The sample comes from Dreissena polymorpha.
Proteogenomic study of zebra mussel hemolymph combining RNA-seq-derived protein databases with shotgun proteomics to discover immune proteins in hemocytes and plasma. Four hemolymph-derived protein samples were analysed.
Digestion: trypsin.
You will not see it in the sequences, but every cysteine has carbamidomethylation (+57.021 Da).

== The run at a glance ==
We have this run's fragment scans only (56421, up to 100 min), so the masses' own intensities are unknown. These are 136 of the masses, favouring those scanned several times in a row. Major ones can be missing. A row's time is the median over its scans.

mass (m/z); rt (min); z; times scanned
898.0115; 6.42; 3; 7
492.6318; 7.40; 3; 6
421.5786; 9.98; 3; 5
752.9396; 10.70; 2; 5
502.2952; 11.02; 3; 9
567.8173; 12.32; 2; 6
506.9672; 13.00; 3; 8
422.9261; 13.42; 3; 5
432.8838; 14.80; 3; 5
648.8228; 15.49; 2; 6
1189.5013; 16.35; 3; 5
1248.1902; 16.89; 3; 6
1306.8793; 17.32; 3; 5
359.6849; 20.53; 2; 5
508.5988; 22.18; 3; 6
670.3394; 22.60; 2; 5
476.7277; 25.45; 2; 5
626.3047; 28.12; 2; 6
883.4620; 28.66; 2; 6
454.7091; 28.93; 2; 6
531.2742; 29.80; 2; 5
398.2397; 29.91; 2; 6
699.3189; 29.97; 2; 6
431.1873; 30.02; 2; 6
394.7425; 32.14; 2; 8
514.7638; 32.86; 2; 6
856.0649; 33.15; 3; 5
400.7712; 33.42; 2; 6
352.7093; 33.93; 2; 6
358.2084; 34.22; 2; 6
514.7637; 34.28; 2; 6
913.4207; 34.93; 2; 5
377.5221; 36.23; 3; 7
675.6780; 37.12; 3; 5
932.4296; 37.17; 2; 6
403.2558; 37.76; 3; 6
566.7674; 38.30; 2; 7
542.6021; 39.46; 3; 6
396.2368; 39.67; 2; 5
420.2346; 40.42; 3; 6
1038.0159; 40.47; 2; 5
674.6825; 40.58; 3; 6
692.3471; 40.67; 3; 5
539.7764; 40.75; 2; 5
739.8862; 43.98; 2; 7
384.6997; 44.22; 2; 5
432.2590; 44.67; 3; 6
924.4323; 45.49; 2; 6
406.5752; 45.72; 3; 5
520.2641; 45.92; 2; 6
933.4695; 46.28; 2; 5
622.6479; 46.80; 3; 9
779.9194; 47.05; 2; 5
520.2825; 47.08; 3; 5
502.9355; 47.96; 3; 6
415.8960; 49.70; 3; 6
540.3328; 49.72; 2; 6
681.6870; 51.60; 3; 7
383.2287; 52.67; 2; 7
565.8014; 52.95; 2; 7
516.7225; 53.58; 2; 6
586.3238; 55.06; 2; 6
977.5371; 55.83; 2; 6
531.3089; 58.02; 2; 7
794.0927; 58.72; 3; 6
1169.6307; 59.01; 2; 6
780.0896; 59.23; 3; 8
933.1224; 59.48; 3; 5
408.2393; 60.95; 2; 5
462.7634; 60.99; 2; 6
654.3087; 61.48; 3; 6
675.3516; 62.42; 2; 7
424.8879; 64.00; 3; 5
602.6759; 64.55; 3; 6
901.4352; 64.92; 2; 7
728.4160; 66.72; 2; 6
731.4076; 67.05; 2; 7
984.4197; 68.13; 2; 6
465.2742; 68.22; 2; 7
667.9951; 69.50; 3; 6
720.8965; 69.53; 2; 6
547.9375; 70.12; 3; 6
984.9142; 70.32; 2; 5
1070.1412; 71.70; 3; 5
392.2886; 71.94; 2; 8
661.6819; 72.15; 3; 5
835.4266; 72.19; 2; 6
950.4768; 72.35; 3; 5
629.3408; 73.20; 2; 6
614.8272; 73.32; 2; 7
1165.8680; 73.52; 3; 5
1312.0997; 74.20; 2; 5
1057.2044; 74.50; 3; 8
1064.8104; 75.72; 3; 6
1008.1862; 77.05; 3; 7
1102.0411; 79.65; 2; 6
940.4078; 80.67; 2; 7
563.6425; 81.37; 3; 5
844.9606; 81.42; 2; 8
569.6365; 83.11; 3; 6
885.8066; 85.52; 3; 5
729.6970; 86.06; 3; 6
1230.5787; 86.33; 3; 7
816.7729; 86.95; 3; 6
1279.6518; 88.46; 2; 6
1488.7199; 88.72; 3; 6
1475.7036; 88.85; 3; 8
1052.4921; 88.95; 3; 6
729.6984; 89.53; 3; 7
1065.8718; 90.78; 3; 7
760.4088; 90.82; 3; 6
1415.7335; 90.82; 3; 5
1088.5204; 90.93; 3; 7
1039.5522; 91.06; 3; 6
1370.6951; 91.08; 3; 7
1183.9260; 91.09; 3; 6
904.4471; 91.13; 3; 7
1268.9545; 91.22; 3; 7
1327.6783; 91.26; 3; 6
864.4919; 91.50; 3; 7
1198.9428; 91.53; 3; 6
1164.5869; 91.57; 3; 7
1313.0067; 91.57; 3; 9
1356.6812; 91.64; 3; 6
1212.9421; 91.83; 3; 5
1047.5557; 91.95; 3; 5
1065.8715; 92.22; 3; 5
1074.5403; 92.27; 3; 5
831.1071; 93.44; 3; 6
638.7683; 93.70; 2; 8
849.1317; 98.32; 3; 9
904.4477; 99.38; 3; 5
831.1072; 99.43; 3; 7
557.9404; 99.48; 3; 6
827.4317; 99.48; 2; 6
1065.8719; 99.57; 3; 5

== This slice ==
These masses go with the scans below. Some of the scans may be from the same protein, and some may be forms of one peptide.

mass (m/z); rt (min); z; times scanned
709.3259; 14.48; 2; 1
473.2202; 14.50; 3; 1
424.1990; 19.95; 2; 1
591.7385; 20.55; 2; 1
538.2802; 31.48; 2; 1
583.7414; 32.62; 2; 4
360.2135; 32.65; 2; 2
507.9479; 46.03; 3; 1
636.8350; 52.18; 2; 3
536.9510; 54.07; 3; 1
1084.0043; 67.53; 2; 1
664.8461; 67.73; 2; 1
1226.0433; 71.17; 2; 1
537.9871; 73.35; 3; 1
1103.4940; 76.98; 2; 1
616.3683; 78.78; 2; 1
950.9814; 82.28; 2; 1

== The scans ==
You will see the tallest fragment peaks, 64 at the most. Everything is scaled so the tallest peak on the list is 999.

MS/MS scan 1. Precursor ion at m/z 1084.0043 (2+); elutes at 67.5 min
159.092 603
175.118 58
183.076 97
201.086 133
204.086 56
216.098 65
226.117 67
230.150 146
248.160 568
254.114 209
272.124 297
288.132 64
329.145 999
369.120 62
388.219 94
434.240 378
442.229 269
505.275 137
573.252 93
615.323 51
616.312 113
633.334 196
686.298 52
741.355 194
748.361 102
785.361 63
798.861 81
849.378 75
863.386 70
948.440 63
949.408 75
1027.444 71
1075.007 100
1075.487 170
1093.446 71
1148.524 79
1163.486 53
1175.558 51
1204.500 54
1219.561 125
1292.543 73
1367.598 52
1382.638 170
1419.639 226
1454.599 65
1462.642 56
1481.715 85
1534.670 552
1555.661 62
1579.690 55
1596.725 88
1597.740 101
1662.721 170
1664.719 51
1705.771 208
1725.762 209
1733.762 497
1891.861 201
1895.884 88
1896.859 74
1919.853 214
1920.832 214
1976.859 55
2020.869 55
Best hit: (ac)-ASAGIEDVYAREDDQAWTK (99%)
Source protein: Uncharacterized protein (DPMN_154559, A0A9D4J5U4)
Ion assignments: W immonium (159.092), b2-H2O (183.076), b2 (201.086), int. SAG (216.098), y2-H2O (230.150), y2 (248.160), b3-H2O (254.114), b3 (272.124), int. WT (288.132), b4 (329.145), y3 (434.240), b5 (442.229), y4 (505.275), y5-H2O (615.323), y5-NH3 (616.312), y5 (633.334), b7 (686.298), y12++ (741.355), y6 (748.361), b8 (785.361), y13++ (798.861), y7 (863.386), b9 (948.440), prec-H2O++ (1075.007), prec-NH3++ (1075.487), y9 (1148.524), b11 (1175.558), y10 (1219.561), y11 (1382.638), b13 (1419.639), y12 (1481.715), b14 (1534.670), y13-NH3 (1579.690), y13 (1596.725), y13 M+1 (1597.740), b15 (1662.721), a16 (1705.771), y14 (1725.762), b16 (1733.762), y16 (1895.884), b17 (1919.853), b18 (2020.869)

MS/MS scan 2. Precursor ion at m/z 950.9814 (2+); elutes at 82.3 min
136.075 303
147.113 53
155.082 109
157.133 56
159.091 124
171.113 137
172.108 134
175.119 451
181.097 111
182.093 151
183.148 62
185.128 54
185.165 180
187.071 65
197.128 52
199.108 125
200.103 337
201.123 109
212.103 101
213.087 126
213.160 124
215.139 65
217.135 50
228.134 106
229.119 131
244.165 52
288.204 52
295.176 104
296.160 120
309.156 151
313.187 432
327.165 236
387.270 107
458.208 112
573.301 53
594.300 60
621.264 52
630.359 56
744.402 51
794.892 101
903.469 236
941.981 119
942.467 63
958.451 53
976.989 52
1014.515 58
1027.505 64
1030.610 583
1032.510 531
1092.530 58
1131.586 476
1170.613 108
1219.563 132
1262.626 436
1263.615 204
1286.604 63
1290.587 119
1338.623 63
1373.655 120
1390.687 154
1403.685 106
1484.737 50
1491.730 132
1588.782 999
Best hit: QALPTQMVECLNEVLR (99%)
Source protein: Uncharacterized protein (DPMN_154559, A0A9D4J5U4)
Ion assignments: int. AL-CO (157.133), int. PT-CO (171.113), a2 (172.108), y1 (175.119), int. PT-H2O (181.097), b2-H2O (182.093), int. AL (185.128), int. VL-CO (185.165), int. PT (199.108), b2 (200.103), int. VE-CO (201.123), int. VL (213.160), int. LN (228.134), int. VE (229.119), y2 (288.204), b3-H2O (295.176), b3-NH3 (296.160), int. PTQ-H2O (309.156), b3 (313.187), int. PTQ (327.165), y3 (387.270), int. PTQM (458.208), y5 (630.359), y13++ (794.892), y7 (903.469), prec-H2O++ (941.981), prec-NH3++ (942.467), y8-H2O (1014.515), y8 (1032.510), y9 (1131.586), y10 (1262.626), y11-NH3 (1373.655), y11 (1390.687), y12 (1491.730), y13 (1588.782)

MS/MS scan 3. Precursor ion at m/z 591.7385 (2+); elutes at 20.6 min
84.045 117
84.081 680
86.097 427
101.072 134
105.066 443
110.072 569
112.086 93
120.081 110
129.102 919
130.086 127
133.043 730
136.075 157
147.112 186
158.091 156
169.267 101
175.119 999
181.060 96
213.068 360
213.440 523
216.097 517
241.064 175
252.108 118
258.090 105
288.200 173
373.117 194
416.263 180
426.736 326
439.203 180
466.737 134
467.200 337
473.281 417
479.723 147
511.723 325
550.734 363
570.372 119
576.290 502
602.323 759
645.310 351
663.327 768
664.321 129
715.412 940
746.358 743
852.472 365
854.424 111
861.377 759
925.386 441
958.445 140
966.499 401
Best hit: CPDM(ox)SCQLR (99%)
Source protein: Ig-like domain-containing protein (DPMN_123810, A0A9D4GV61)
Ion assignments: Q-NH3 immonium (84.045), L/I immonium (86.097), Q immonium (101.072), R-NH3 immonium (112.086), a1 (133.043), y1-NH3 (158.091), y1 (175.119), b2 (258.090), y2 (288.200), b3 (373.117), y3 (416.263), y8-CH4SO++ (479.723), y8++ (511.723), y4 (576.290), y5-H2O (645.310), y5 (663.327), y6-CH4SO (746.358), y7 (925.386), y8-CH4SO (958.445)

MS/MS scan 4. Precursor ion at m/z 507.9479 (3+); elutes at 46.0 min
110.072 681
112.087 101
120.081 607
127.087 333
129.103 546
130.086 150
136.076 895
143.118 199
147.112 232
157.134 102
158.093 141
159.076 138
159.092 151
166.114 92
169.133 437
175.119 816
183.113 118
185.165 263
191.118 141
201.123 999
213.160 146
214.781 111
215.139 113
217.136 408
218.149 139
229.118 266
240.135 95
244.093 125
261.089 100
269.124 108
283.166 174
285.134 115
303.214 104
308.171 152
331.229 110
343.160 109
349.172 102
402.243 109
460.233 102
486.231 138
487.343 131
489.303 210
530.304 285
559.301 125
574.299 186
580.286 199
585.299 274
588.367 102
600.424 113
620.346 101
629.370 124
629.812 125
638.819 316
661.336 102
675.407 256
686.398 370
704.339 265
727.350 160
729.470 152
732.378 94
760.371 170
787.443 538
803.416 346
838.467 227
Best hit: NKDQVVYSVSALAK (99%)
Source protein: Myosin heavy chain (DPMN_036159, A0A9D4MD52)
Ion assignments: y1-H2O (129.103), y1-NH3 (130.086), Y immonium (136.076), y1 (147.112), y2-NH3 (201.123), y2 (218.149), y3 (331.229), int. DQV (343.160), b4 (486.231), y5 (489.303), b5 (585.299), y6 (588.367), y7 (675.407), y8 (838.467)

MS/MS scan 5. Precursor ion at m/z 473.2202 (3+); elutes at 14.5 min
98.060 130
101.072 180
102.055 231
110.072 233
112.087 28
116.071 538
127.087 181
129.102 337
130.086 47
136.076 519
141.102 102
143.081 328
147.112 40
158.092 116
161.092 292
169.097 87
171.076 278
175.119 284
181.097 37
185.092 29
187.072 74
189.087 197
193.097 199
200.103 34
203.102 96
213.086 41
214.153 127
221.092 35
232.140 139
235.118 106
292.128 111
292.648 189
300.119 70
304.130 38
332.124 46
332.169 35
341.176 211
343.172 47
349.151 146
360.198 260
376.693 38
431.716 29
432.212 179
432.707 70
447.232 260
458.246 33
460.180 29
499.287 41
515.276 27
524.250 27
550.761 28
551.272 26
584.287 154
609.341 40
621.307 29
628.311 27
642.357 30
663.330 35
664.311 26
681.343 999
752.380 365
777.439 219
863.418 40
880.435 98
Best hit: STEGYQAPHSGQR (99%)
Source protein: SRCR domain-containing protein (DPMN_026700, A0A9D4LT44)
Ion assignments: Q immonium (101.072), E immonium (102.055), H immonium (110.072), R-NH3 immonium (112.087), Y immonium (136.076), int. AP-CO (141.102), y1-NH3 (158.092), a2 (161.092), int. AP (169.097), b2-H2O (171.076), y1 (175.119), int. EG (187.072), b2 (189.087), int. GY-CO (193.097), int. QA (200.103), int. GY (221.092), int. PH (235.118), int. YQ (292.128), y5++ (292.648), b3-H2O (300.119), y6-H2O++ (332.169), y6++ (341.176), y3-NH3 (343.172), int. GYQ (349.151), y3 (360.198), y7++ (376.693), y8-H2O++ (431.716), y8-NH3++ (432.212), y4 (447.232), y10++ (550.761), y5 (584.287), y6-H2O (663.330), y6-NH3 (664.311), y6 (681.343), y7 (752.380), y8-NH3 (863.418), y8 (880.435)

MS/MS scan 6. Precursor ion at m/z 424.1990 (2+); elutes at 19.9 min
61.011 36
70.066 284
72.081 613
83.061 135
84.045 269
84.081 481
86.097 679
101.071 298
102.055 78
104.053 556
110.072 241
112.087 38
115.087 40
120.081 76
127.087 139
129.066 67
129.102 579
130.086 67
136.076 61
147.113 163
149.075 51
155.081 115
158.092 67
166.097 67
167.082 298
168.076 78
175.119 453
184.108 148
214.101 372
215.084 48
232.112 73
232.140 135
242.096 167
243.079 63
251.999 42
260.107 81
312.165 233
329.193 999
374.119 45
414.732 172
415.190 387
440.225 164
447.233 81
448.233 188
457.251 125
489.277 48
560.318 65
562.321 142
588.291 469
Best hit: QMMQPGR (99%)
Source protein: Uncharacterized protein (DPMN_154559, A0A9D4J5U4)
Ion assignments: P immonium (70.066), Q-NH3 immonium (84.045), a1 (101.071), M immonium (104.053), R-NH3 immonium (112.087), int. PG-CO (127.087), int. PG (155.081), y1-NH3 (158.092), y1 (175.119), a2 (232.112), y2 (232.140), b2-H2O (242.096), b2-NH3 (243.079), b2 (260.107), y3-NH3 (312.165), y3 (329.193), b3-NH3 (374.119), prec-H2O++ (415.190), y4-NH3 (440.225), y4 (457.251), y5 (588.291)

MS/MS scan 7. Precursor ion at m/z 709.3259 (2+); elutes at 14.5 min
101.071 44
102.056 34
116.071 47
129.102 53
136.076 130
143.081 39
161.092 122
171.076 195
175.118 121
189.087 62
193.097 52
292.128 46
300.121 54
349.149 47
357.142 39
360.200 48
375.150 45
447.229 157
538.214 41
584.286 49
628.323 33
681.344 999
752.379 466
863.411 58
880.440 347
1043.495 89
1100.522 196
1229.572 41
Same neutral mass as scan 5, in a different charge state and at about the same time. Shared peaks include scan 5's b2, y1, y3, y4, y5, y6, y7 and y8.
Best hit: STEGYQAPHSGQR (99%)
Source protein: SRCR domain-containing protein (DPMN_026700, A0A9D4LT44)
Ion assignments: Q immonium (101.071), E immonium (102.056), Y immonium (136.076), a2 (161.092), b2-H2O (171.076), y1 (175.118), b2 (189.087), int. YQ (292.128), b3-H2O (300.121), int. GYQ (349.149), b4-H2O (357.142), y3 (360.200), b4 (375.150), y4 (447.229), b5 (538.214), y5 (584.286), y6 (681.344), y7 (752.379), y8-NH3 (863.411), y8 (880.440), y9 (1043.495), y10 (1100.522), y11 (1229.572)

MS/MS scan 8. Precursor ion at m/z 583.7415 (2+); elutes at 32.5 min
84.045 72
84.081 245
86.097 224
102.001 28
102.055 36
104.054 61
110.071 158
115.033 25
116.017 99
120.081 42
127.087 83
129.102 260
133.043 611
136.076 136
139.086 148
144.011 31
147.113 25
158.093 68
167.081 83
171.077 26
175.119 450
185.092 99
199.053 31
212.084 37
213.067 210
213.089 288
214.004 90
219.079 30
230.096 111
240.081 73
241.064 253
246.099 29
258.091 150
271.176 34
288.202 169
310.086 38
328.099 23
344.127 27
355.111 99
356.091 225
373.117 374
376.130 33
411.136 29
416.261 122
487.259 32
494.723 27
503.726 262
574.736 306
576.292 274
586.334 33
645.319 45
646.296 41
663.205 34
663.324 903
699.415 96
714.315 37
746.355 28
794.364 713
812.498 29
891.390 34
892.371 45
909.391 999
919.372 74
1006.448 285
Against scan 3, the neutral mass is about 15.99 Da lighter. Shared peaks include scan 3's b2, b3, y1, y2, y3, y4 and y5. Moved by the same mass, divided by the ion's charge: that scan's y7 to 909.391, y8++ to 503.726.
Best hit: CPDMSCQLR (99%)
Source protein: Ig-like domain-containing protein (DPMN_123810, A0A9D4GV61)
Ion assignments: Q-NH3 immonium (84.045), L/I immonium (86.097), M immonium (104.054), a1 (133.043), y1-NH3 (158.093), y1 (175.119), int. PD-CO (185.092), int. PD (213.089), int. MS (219.079), a2 (230.096), b2-H2O (240.081), b2 (258.091), y2-NH3 (271.176), y2 (288.202), int. PDM (344.127), b3-H2O (355.111), b3 (373.117), int. SCQ (376.130), y3 (416.261), y8-H2O++ (494.723), y8++ (503.726), prec-H2O++ (574.736), y4 (576.292), y5-H2O (645.319), y5-NH3 (646.296), y5 (663.324), y6 (794.364), y7-NH3 (892.371), y7 (909.391), y8 (1006.448)

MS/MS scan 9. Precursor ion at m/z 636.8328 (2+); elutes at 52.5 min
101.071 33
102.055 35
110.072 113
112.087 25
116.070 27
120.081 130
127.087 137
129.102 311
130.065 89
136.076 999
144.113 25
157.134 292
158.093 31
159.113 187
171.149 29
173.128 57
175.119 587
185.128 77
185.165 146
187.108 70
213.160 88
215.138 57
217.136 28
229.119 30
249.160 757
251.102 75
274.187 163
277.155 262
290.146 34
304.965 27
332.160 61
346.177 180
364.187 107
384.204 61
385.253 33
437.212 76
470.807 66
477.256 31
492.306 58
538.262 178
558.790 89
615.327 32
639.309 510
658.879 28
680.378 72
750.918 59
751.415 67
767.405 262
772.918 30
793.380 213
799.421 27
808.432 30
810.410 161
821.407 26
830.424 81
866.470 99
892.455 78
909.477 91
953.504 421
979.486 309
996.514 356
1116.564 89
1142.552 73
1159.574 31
Best hit: IYSVK(carb)TTFDR (90%)
Source protein: Ig-like domain-containing protein (DPMN_123810, A0A9D4GV61)
Ion assignments: R-NH3 immonium (112.087), F immonium (120.081), Y immonium (136.076), y1-NH3 (158.093), int. SV-CO (159.113), y1 (175.119), int. SV (187.108), a2 (249.160), int. YS (251.102), b2 (277.155), y2 (290.146), b3-H2O (346.177), b3 (364.187), y3 (437.212), y4 (538.262), y5 (639.309), y6-NH3 (793.380), y6 (810.410), y7-NH3 (892.455), y7 (909.477), y8-NH3 (979.486), y8 (996.514), y9-NH3 (1142.552), y9 (1159.574)

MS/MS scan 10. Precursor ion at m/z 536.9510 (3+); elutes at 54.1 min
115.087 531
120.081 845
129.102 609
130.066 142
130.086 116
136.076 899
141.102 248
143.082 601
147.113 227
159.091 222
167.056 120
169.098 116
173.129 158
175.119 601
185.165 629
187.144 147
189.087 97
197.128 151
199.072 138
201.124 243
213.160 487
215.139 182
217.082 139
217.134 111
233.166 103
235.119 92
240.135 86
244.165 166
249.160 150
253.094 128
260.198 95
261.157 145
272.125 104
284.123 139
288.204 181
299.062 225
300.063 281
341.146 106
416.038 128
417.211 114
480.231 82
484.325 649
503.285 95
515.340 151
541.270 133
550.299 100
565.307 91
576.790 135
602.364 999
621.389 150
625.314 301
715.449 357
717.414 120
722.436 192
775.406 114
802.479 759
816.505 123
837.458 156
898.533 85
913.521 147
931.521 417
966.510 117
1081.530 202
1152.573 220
Best hit: VLFPADEDTHPVLR (99%)
Source protein: Plexin A (DPMN_129893, A0A9D4K0Y7)
Ion assignments: F immonium (120.081), y1 (175.119), a2 (185.165), b2 (213.160), int. PAD (284.123), y2 (288.204), y11+++ (417.211), y4 (484.325), y9++ (541.270), y10++ (576.790), y5 (621.389), y11++ (625.314), y6 (722.436), y7 (837.458), y8 (966.510), y9 (1081.530), y10 (1152.573)

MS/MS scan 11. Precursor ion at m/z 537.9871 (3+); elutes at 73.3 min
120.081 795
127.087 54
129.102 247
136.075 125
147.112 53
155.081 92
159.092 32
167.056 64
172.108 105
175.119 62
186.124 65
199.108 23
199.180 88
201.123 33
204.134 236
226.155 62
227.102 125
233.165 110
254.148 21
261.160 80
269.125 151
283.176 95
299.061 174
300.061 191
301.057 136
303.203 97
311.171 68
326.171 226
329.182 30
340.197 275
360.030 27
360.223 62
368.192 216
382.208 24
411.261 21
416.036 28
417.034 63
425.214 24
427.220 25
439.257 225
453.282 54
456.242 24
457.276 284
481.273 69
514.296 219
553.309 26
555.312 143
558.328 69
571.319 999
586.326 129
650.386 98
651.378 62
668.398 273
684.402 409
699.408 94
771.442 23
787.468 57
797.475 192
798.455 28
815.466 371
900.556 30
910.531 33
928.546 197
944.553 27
Best hit: KTPEVLFLLGGPGVGK (99%)
Source protein: Uncharacterized protein (DPMN_154559, A0A9D4J5U4)
Ion assignments: F immonium (120.081), int. GP-CO (127.087), y1-H2O (129.102), y1 (147.112), int. GP (155.081), y2-H2O (186.124), int. TP (199.108), y2 (204.134), int. PE (227.102), int. LF-CO (233.165), int. PGV (254.148), int. LF (261.160), int. GGPG (269.125), y3 (303.203), int. GPGV (311.171), int. PEV (326.171), y4 (360.223), int. TPEV (427.220), int. PEVL (439.257), b4 (456.242), y5 (457.276), y6 (514.296), b5 (555.312), y7 (571.319), int. PEVLF (586.326), b6-H2O (650.386), b6 (668.398), y8 (684.402), int. PEVLFL (699.408), a7 (787.468), b7 (815.466), a8 (900.556), b8-H2O (910.531), b8 (928.546), y10 (944.553)

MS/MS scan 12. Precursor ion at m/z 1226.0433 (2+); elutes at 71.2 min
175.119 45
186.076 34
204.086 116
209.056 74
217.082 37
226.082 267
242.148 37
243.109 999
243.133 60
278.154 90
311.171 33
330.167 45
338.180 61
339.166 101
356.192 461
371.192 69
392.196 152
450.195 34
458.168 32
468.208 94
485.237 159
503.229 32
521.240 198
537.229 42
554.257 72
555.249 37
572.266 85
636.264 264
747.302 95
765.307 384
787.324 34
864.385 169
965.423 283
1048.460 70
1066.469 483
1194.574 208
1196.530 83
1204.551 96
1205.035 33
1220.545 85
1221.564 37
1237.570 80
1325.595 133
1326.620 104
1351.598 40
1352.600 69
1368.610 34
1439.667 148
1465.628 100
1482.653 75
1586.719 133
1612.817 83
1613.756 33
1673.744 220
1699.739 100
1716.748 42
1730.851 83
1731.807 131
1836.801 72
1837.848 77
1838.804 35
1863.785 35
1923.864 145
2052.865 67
Best hit: unknown

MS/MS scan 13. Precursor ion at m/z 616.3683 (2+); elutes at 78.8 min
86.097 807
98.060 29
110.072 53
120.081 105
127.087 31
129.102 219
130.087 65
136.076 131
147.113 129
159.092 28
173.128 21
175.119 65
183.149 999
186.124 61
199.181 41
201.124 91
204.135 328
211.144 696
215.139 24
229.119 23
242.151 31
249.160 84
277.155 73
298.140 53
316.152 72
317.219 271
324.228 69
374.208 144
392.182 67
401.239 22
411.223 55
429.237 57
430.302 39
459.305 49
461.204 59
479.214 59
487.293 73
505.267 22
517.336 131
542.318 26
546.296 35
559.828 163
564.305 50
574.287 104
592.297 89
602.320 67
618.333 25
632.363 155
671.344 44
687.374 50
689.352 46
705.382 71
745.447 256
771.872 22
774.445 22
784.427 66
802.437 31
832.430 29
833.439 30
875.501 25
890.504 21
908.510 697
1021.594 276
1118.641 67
Best hit: LPIYLDSIIGK (99%)
Source protein: Myosin heavy chain (DPMN_036159, A0A9D4MD52)
Ion assignments: L/I immonium (86.097), y1-H2O (129.102), y1-NH3 (130.087), Y immonium (136.076), y1 (147.113), int. SI-CO (173.128), a2 (183.149), y2-H2O (186.124), int. SI (201.124), y2 (204.135), b2 (211.144), int. LD (229.119), int. IY-CO (249.160), int. IY (277.155), int. LDS-H2O (298.140), int. LDS (316.152), y3 (317.219), b3 (324.228), int. PIY (374.208), int. YLD (392.182), int. LDSI (429.237), y4 (430.302), int. YLDS (479.214), b4 (487.293), int. IYLD (505.267), y5 (517.336), y10++ (559.828), int. PIYLD (602.320), y6 (632.363), int. PIYLDS (689.352), y7 (745.447), a7 (774.445), b7-H2O (784.427), b7 (802.437), y8-H2O (890.504), y8 (908.510), y9 (1021.594), y10 (1118.641)

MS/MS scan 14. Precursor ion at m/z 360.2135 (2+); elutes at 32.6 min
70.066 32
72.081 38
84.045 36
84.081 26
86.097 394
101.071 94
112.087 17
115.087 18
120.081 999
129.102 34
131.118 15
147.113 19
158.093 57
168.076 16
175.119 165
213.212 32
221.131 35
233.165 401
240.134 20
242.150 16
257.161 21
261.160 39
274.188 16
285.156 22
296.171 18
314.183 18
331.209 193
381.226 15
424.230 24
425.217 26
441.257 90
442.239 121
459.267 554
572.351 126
Best hit: FLGGAVR (65%)
Source protein: Uncharacterized protein (DPMN_016376, A0A9D4S5G4), if the peptide is right
Ion assignments: V immonium (72.081), L/I immonium (86.097), R-NH3 immonium (112.087), F immonium (120.081), y1-NH3 (158.093), y1 (175.119), a2 (233.165), y2-NH3 (257.161), b2 (261.160), y2 (274.188), int. GGAV (285.156), y5-NH3 (442.239), y5 (459.267), y6 (572.351)

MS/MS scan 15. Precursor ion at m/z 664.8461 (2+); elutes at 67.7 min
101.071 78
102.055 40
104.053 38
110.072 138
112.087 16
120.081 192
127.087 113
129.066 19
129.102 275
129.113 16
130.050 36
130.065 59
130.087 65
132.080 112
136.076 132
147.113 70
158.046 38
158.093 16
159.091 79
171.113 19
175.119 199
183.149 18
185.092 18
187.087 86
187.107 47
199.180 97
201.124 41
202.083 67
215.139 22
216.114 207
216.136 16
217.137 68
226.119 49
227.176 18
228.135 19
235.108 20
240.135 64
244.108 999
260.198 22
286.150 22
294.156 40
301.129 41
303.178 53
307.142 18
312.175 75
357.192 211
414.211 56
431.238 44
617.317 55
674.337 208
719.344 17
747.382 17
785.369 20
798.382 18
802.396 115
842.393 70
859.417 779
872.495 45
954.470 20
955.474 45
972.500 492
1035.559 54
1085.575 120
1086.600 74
Best hit: GWIIGQGWQQR (99%)
Source protein: Ig-like domain-containing protein (DPMN_123810, A0A9D4GV61)
Ion assignments: Q immonium (101.071), R-NH3 immonium (112.087), R immonium (129.113), y1-NH3 (158.093), W immonium (159.091), int. IG (171.113), y1 (175.119), int. II-CO (199.180), a2 (216.114), int. II (227.176), b2 (244.108), y2-NH3 (286.150), y2 (303.178), b3 (357.192), y3-NH3 (414.211), y3 (431.238), y4 (617.317), y5 (674.337), y6-NH3 (785.369), y6 (802.396), y7-NH3 (842.393), y7 (859.417), y8-NH3 (955.474), y8 (972.500), y9 (1085.575)

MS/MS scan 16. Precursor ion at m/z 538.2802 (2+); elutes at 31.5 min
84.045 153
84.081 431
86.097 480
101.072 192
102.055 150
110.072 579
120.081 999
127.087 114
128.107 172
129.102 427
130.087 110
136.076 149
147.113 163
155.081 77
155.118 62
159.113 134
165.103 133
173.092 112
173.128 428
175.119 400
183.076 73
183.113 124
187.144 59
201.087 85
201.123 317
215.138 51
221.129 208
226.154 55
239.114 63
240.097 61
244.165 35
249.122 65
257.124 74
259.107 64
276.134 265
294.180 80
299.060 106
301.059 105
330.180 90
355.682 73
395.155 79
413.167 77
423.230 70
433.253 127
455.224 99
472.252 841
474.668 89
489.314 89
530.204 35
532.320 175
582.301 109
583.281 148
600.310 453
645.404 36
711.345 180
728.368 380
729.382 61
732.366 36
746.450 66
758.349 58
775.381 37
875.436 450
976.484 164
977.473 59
Best hit: VTFQQPAER (99%)
Source protein: Myosin heavy chain (DPMN_036159, A0A9D4MD52)
Ion assignments: E-H2O immonium (84.045), Q immonium (101.072), E immonium (102.055), F immonium (120.081), int. AE-CO (173.092), a2 (173.128), y1 (175.119), int. AE-H2O (183.076), b2-H2O (183.113), int. AE (201.087), b2 (201.123), int. TF-CO (221.129), int. TF (249.122), int. QQ (257.124), int. FQ (276.134), b3-H2O (330.180), y6-H2O++ (355.682), y4-NH3 (455.224), y4 (472.252), y5-H2O (582.301), y5-NH3 (583.281), y5 (600.310), y6-NH3 (711.345), y6 (728.368), y7 (875.436), y8 (976.484)

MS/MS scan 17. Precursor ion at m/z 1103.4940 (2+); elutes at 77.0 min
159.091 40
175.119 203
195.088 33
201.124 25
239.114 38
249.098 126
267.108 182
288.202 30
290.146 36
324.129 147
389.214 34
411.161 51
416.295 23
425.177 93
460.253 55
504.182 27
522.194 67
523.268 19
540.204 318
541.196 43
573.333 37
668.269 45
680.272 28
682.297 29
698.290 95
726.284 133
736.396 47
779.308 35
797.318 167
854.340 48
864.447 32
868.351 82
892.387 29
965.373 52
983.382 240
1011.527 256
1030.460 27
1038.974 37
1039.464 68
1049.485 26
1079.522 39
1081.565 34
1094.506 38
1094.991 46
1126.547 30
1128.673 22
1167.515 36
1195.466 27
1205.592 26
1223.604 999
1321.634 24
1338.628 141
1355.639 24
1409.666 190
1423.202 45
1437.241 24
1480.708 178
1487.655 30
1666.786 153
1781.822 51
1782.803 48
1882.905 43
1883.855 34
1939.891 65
Best hit: (ac)-SHGTDWAADPDFQYLAVDR (99%)
Source protein: Myosin heavy chain (DPMN_036159, A0A9D4MD52)
Ion assignments: W immonium (159.091), y1 (175.119), int. HG (195.088), a2 (239.114), b2-H2O (249.098), b2 (267.108), y2 (290.146), b3 (324.129), y3 (389.214), int. HGTD (411.161), b4 (425.177), y4 (460.253), b5-H2O (522.194), b5 (540.204), y5 (573.333), a6 (698.290), b6 (726.284), y6 (736.396), b7-H2O (779.308), b7 (797.318), y7 (864.447), b8 (868.351), b9-H2O (965.373), b9 (983.382), y8 (1011.527), y18-NH3++ (1030.460), y18++ (1038.974), prec-NH3++ (1094.991), y9 (1126.547), b11 (1195.466), y10-H2O (1205.592), y10 (1223.604), y11 (1338.628), y12 (1409.666), y13 (1480.708), y14 (1666.786), y15 (1781.822), y17 (1939.891)

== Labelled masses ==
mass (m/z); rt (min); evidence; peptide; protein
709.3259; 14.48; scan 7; STEGYQAPHSGQR; SRCR domain-containing protein (A0A9D4LT44)
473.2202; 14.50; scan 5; STEGYQAPHSGQR; SRCR domain-containing protein (A0A9D4LT44)
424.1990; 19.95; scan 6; QMMQPGR; Uncharacterized protein (A0A9D4J5U4)
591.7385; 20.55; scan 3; CPDM(ox)SCQLR; Ig-like domain-containing protein (A0A9D4GV61)
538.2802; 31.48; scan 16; VTFQQPAER; Myosin heavy chain (A0A9D4MD52)
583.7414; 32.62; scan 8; CPDMSCQLR; Ig-like domain-containing protein (A0A9D4GV61)
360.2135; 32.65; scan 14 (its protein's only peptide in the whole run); FLGGAVR (uncertain); Uncharacterized protein (A0A9D4S5G4), if the peptide is right (rests on one peptide)
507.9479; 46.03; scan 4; NKDQVVYSVSALAK; Myosin heavy chain (A0A9D4MD52)
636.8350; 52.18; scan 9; IYSVK(carb)TTFDR; Ig-like domain-containing protein (A0A9D4GV61)
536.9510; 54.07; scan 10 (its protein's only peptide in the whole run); VLFPADEDTHPVLR; Plexin A (A0A9D4K0Y7) (rests on one peptide)
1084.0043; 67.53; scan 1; (ac)-ASAGIEDVYAREDDQAWTK; Uncharacterized protein (A0A9D4J5U4)
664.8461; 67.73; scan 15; GWIIGQGWQQR; Ig-like domain-containing protein (A0A9D4GV61)
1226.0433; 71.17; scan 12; no label; -
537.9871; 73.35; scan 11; KTPEVLFLLGGPGVGK; Uncharacterized protein (A0A9D4J5U4)
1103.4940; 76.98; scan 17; (ac)-SHGTDWAADPDFQYLAVDR; Myosin heavy chain (A0A9D4MD52)
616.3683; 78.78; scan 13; LPIYLDSIIGK; Myosin heavy chain (A0A9D4MD52)
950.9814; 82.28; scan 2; QALPTQMVECLNEVLR; Uncharacterized protein (A0A9D4J5U4)

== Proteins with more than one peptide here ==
- Scans 1, 2, 6 and 11: 4 peptides of Uncharacterized protein (DPMN_154559, A0A9D4J5U4). These scans cover residues 2-20, 42-57, 192-207 and 300-306 of its 370 residues.
- Scans 3, 8, 9 and 15: 3 peptides of Ig-like domain-containing protein (DPMN_123810, A0A9D4GV61). These scans cover residues 90-99, 120-130 and 477-485 of its 488 residues.
- Scans 4, 13, 16 and 17: 4 peptides of Myosin heavy chain (DPMN_036159, A0A9D4MD52). These scans cover residues 2-20, 131-141, 281-289 and 424-437 of its 539 residues.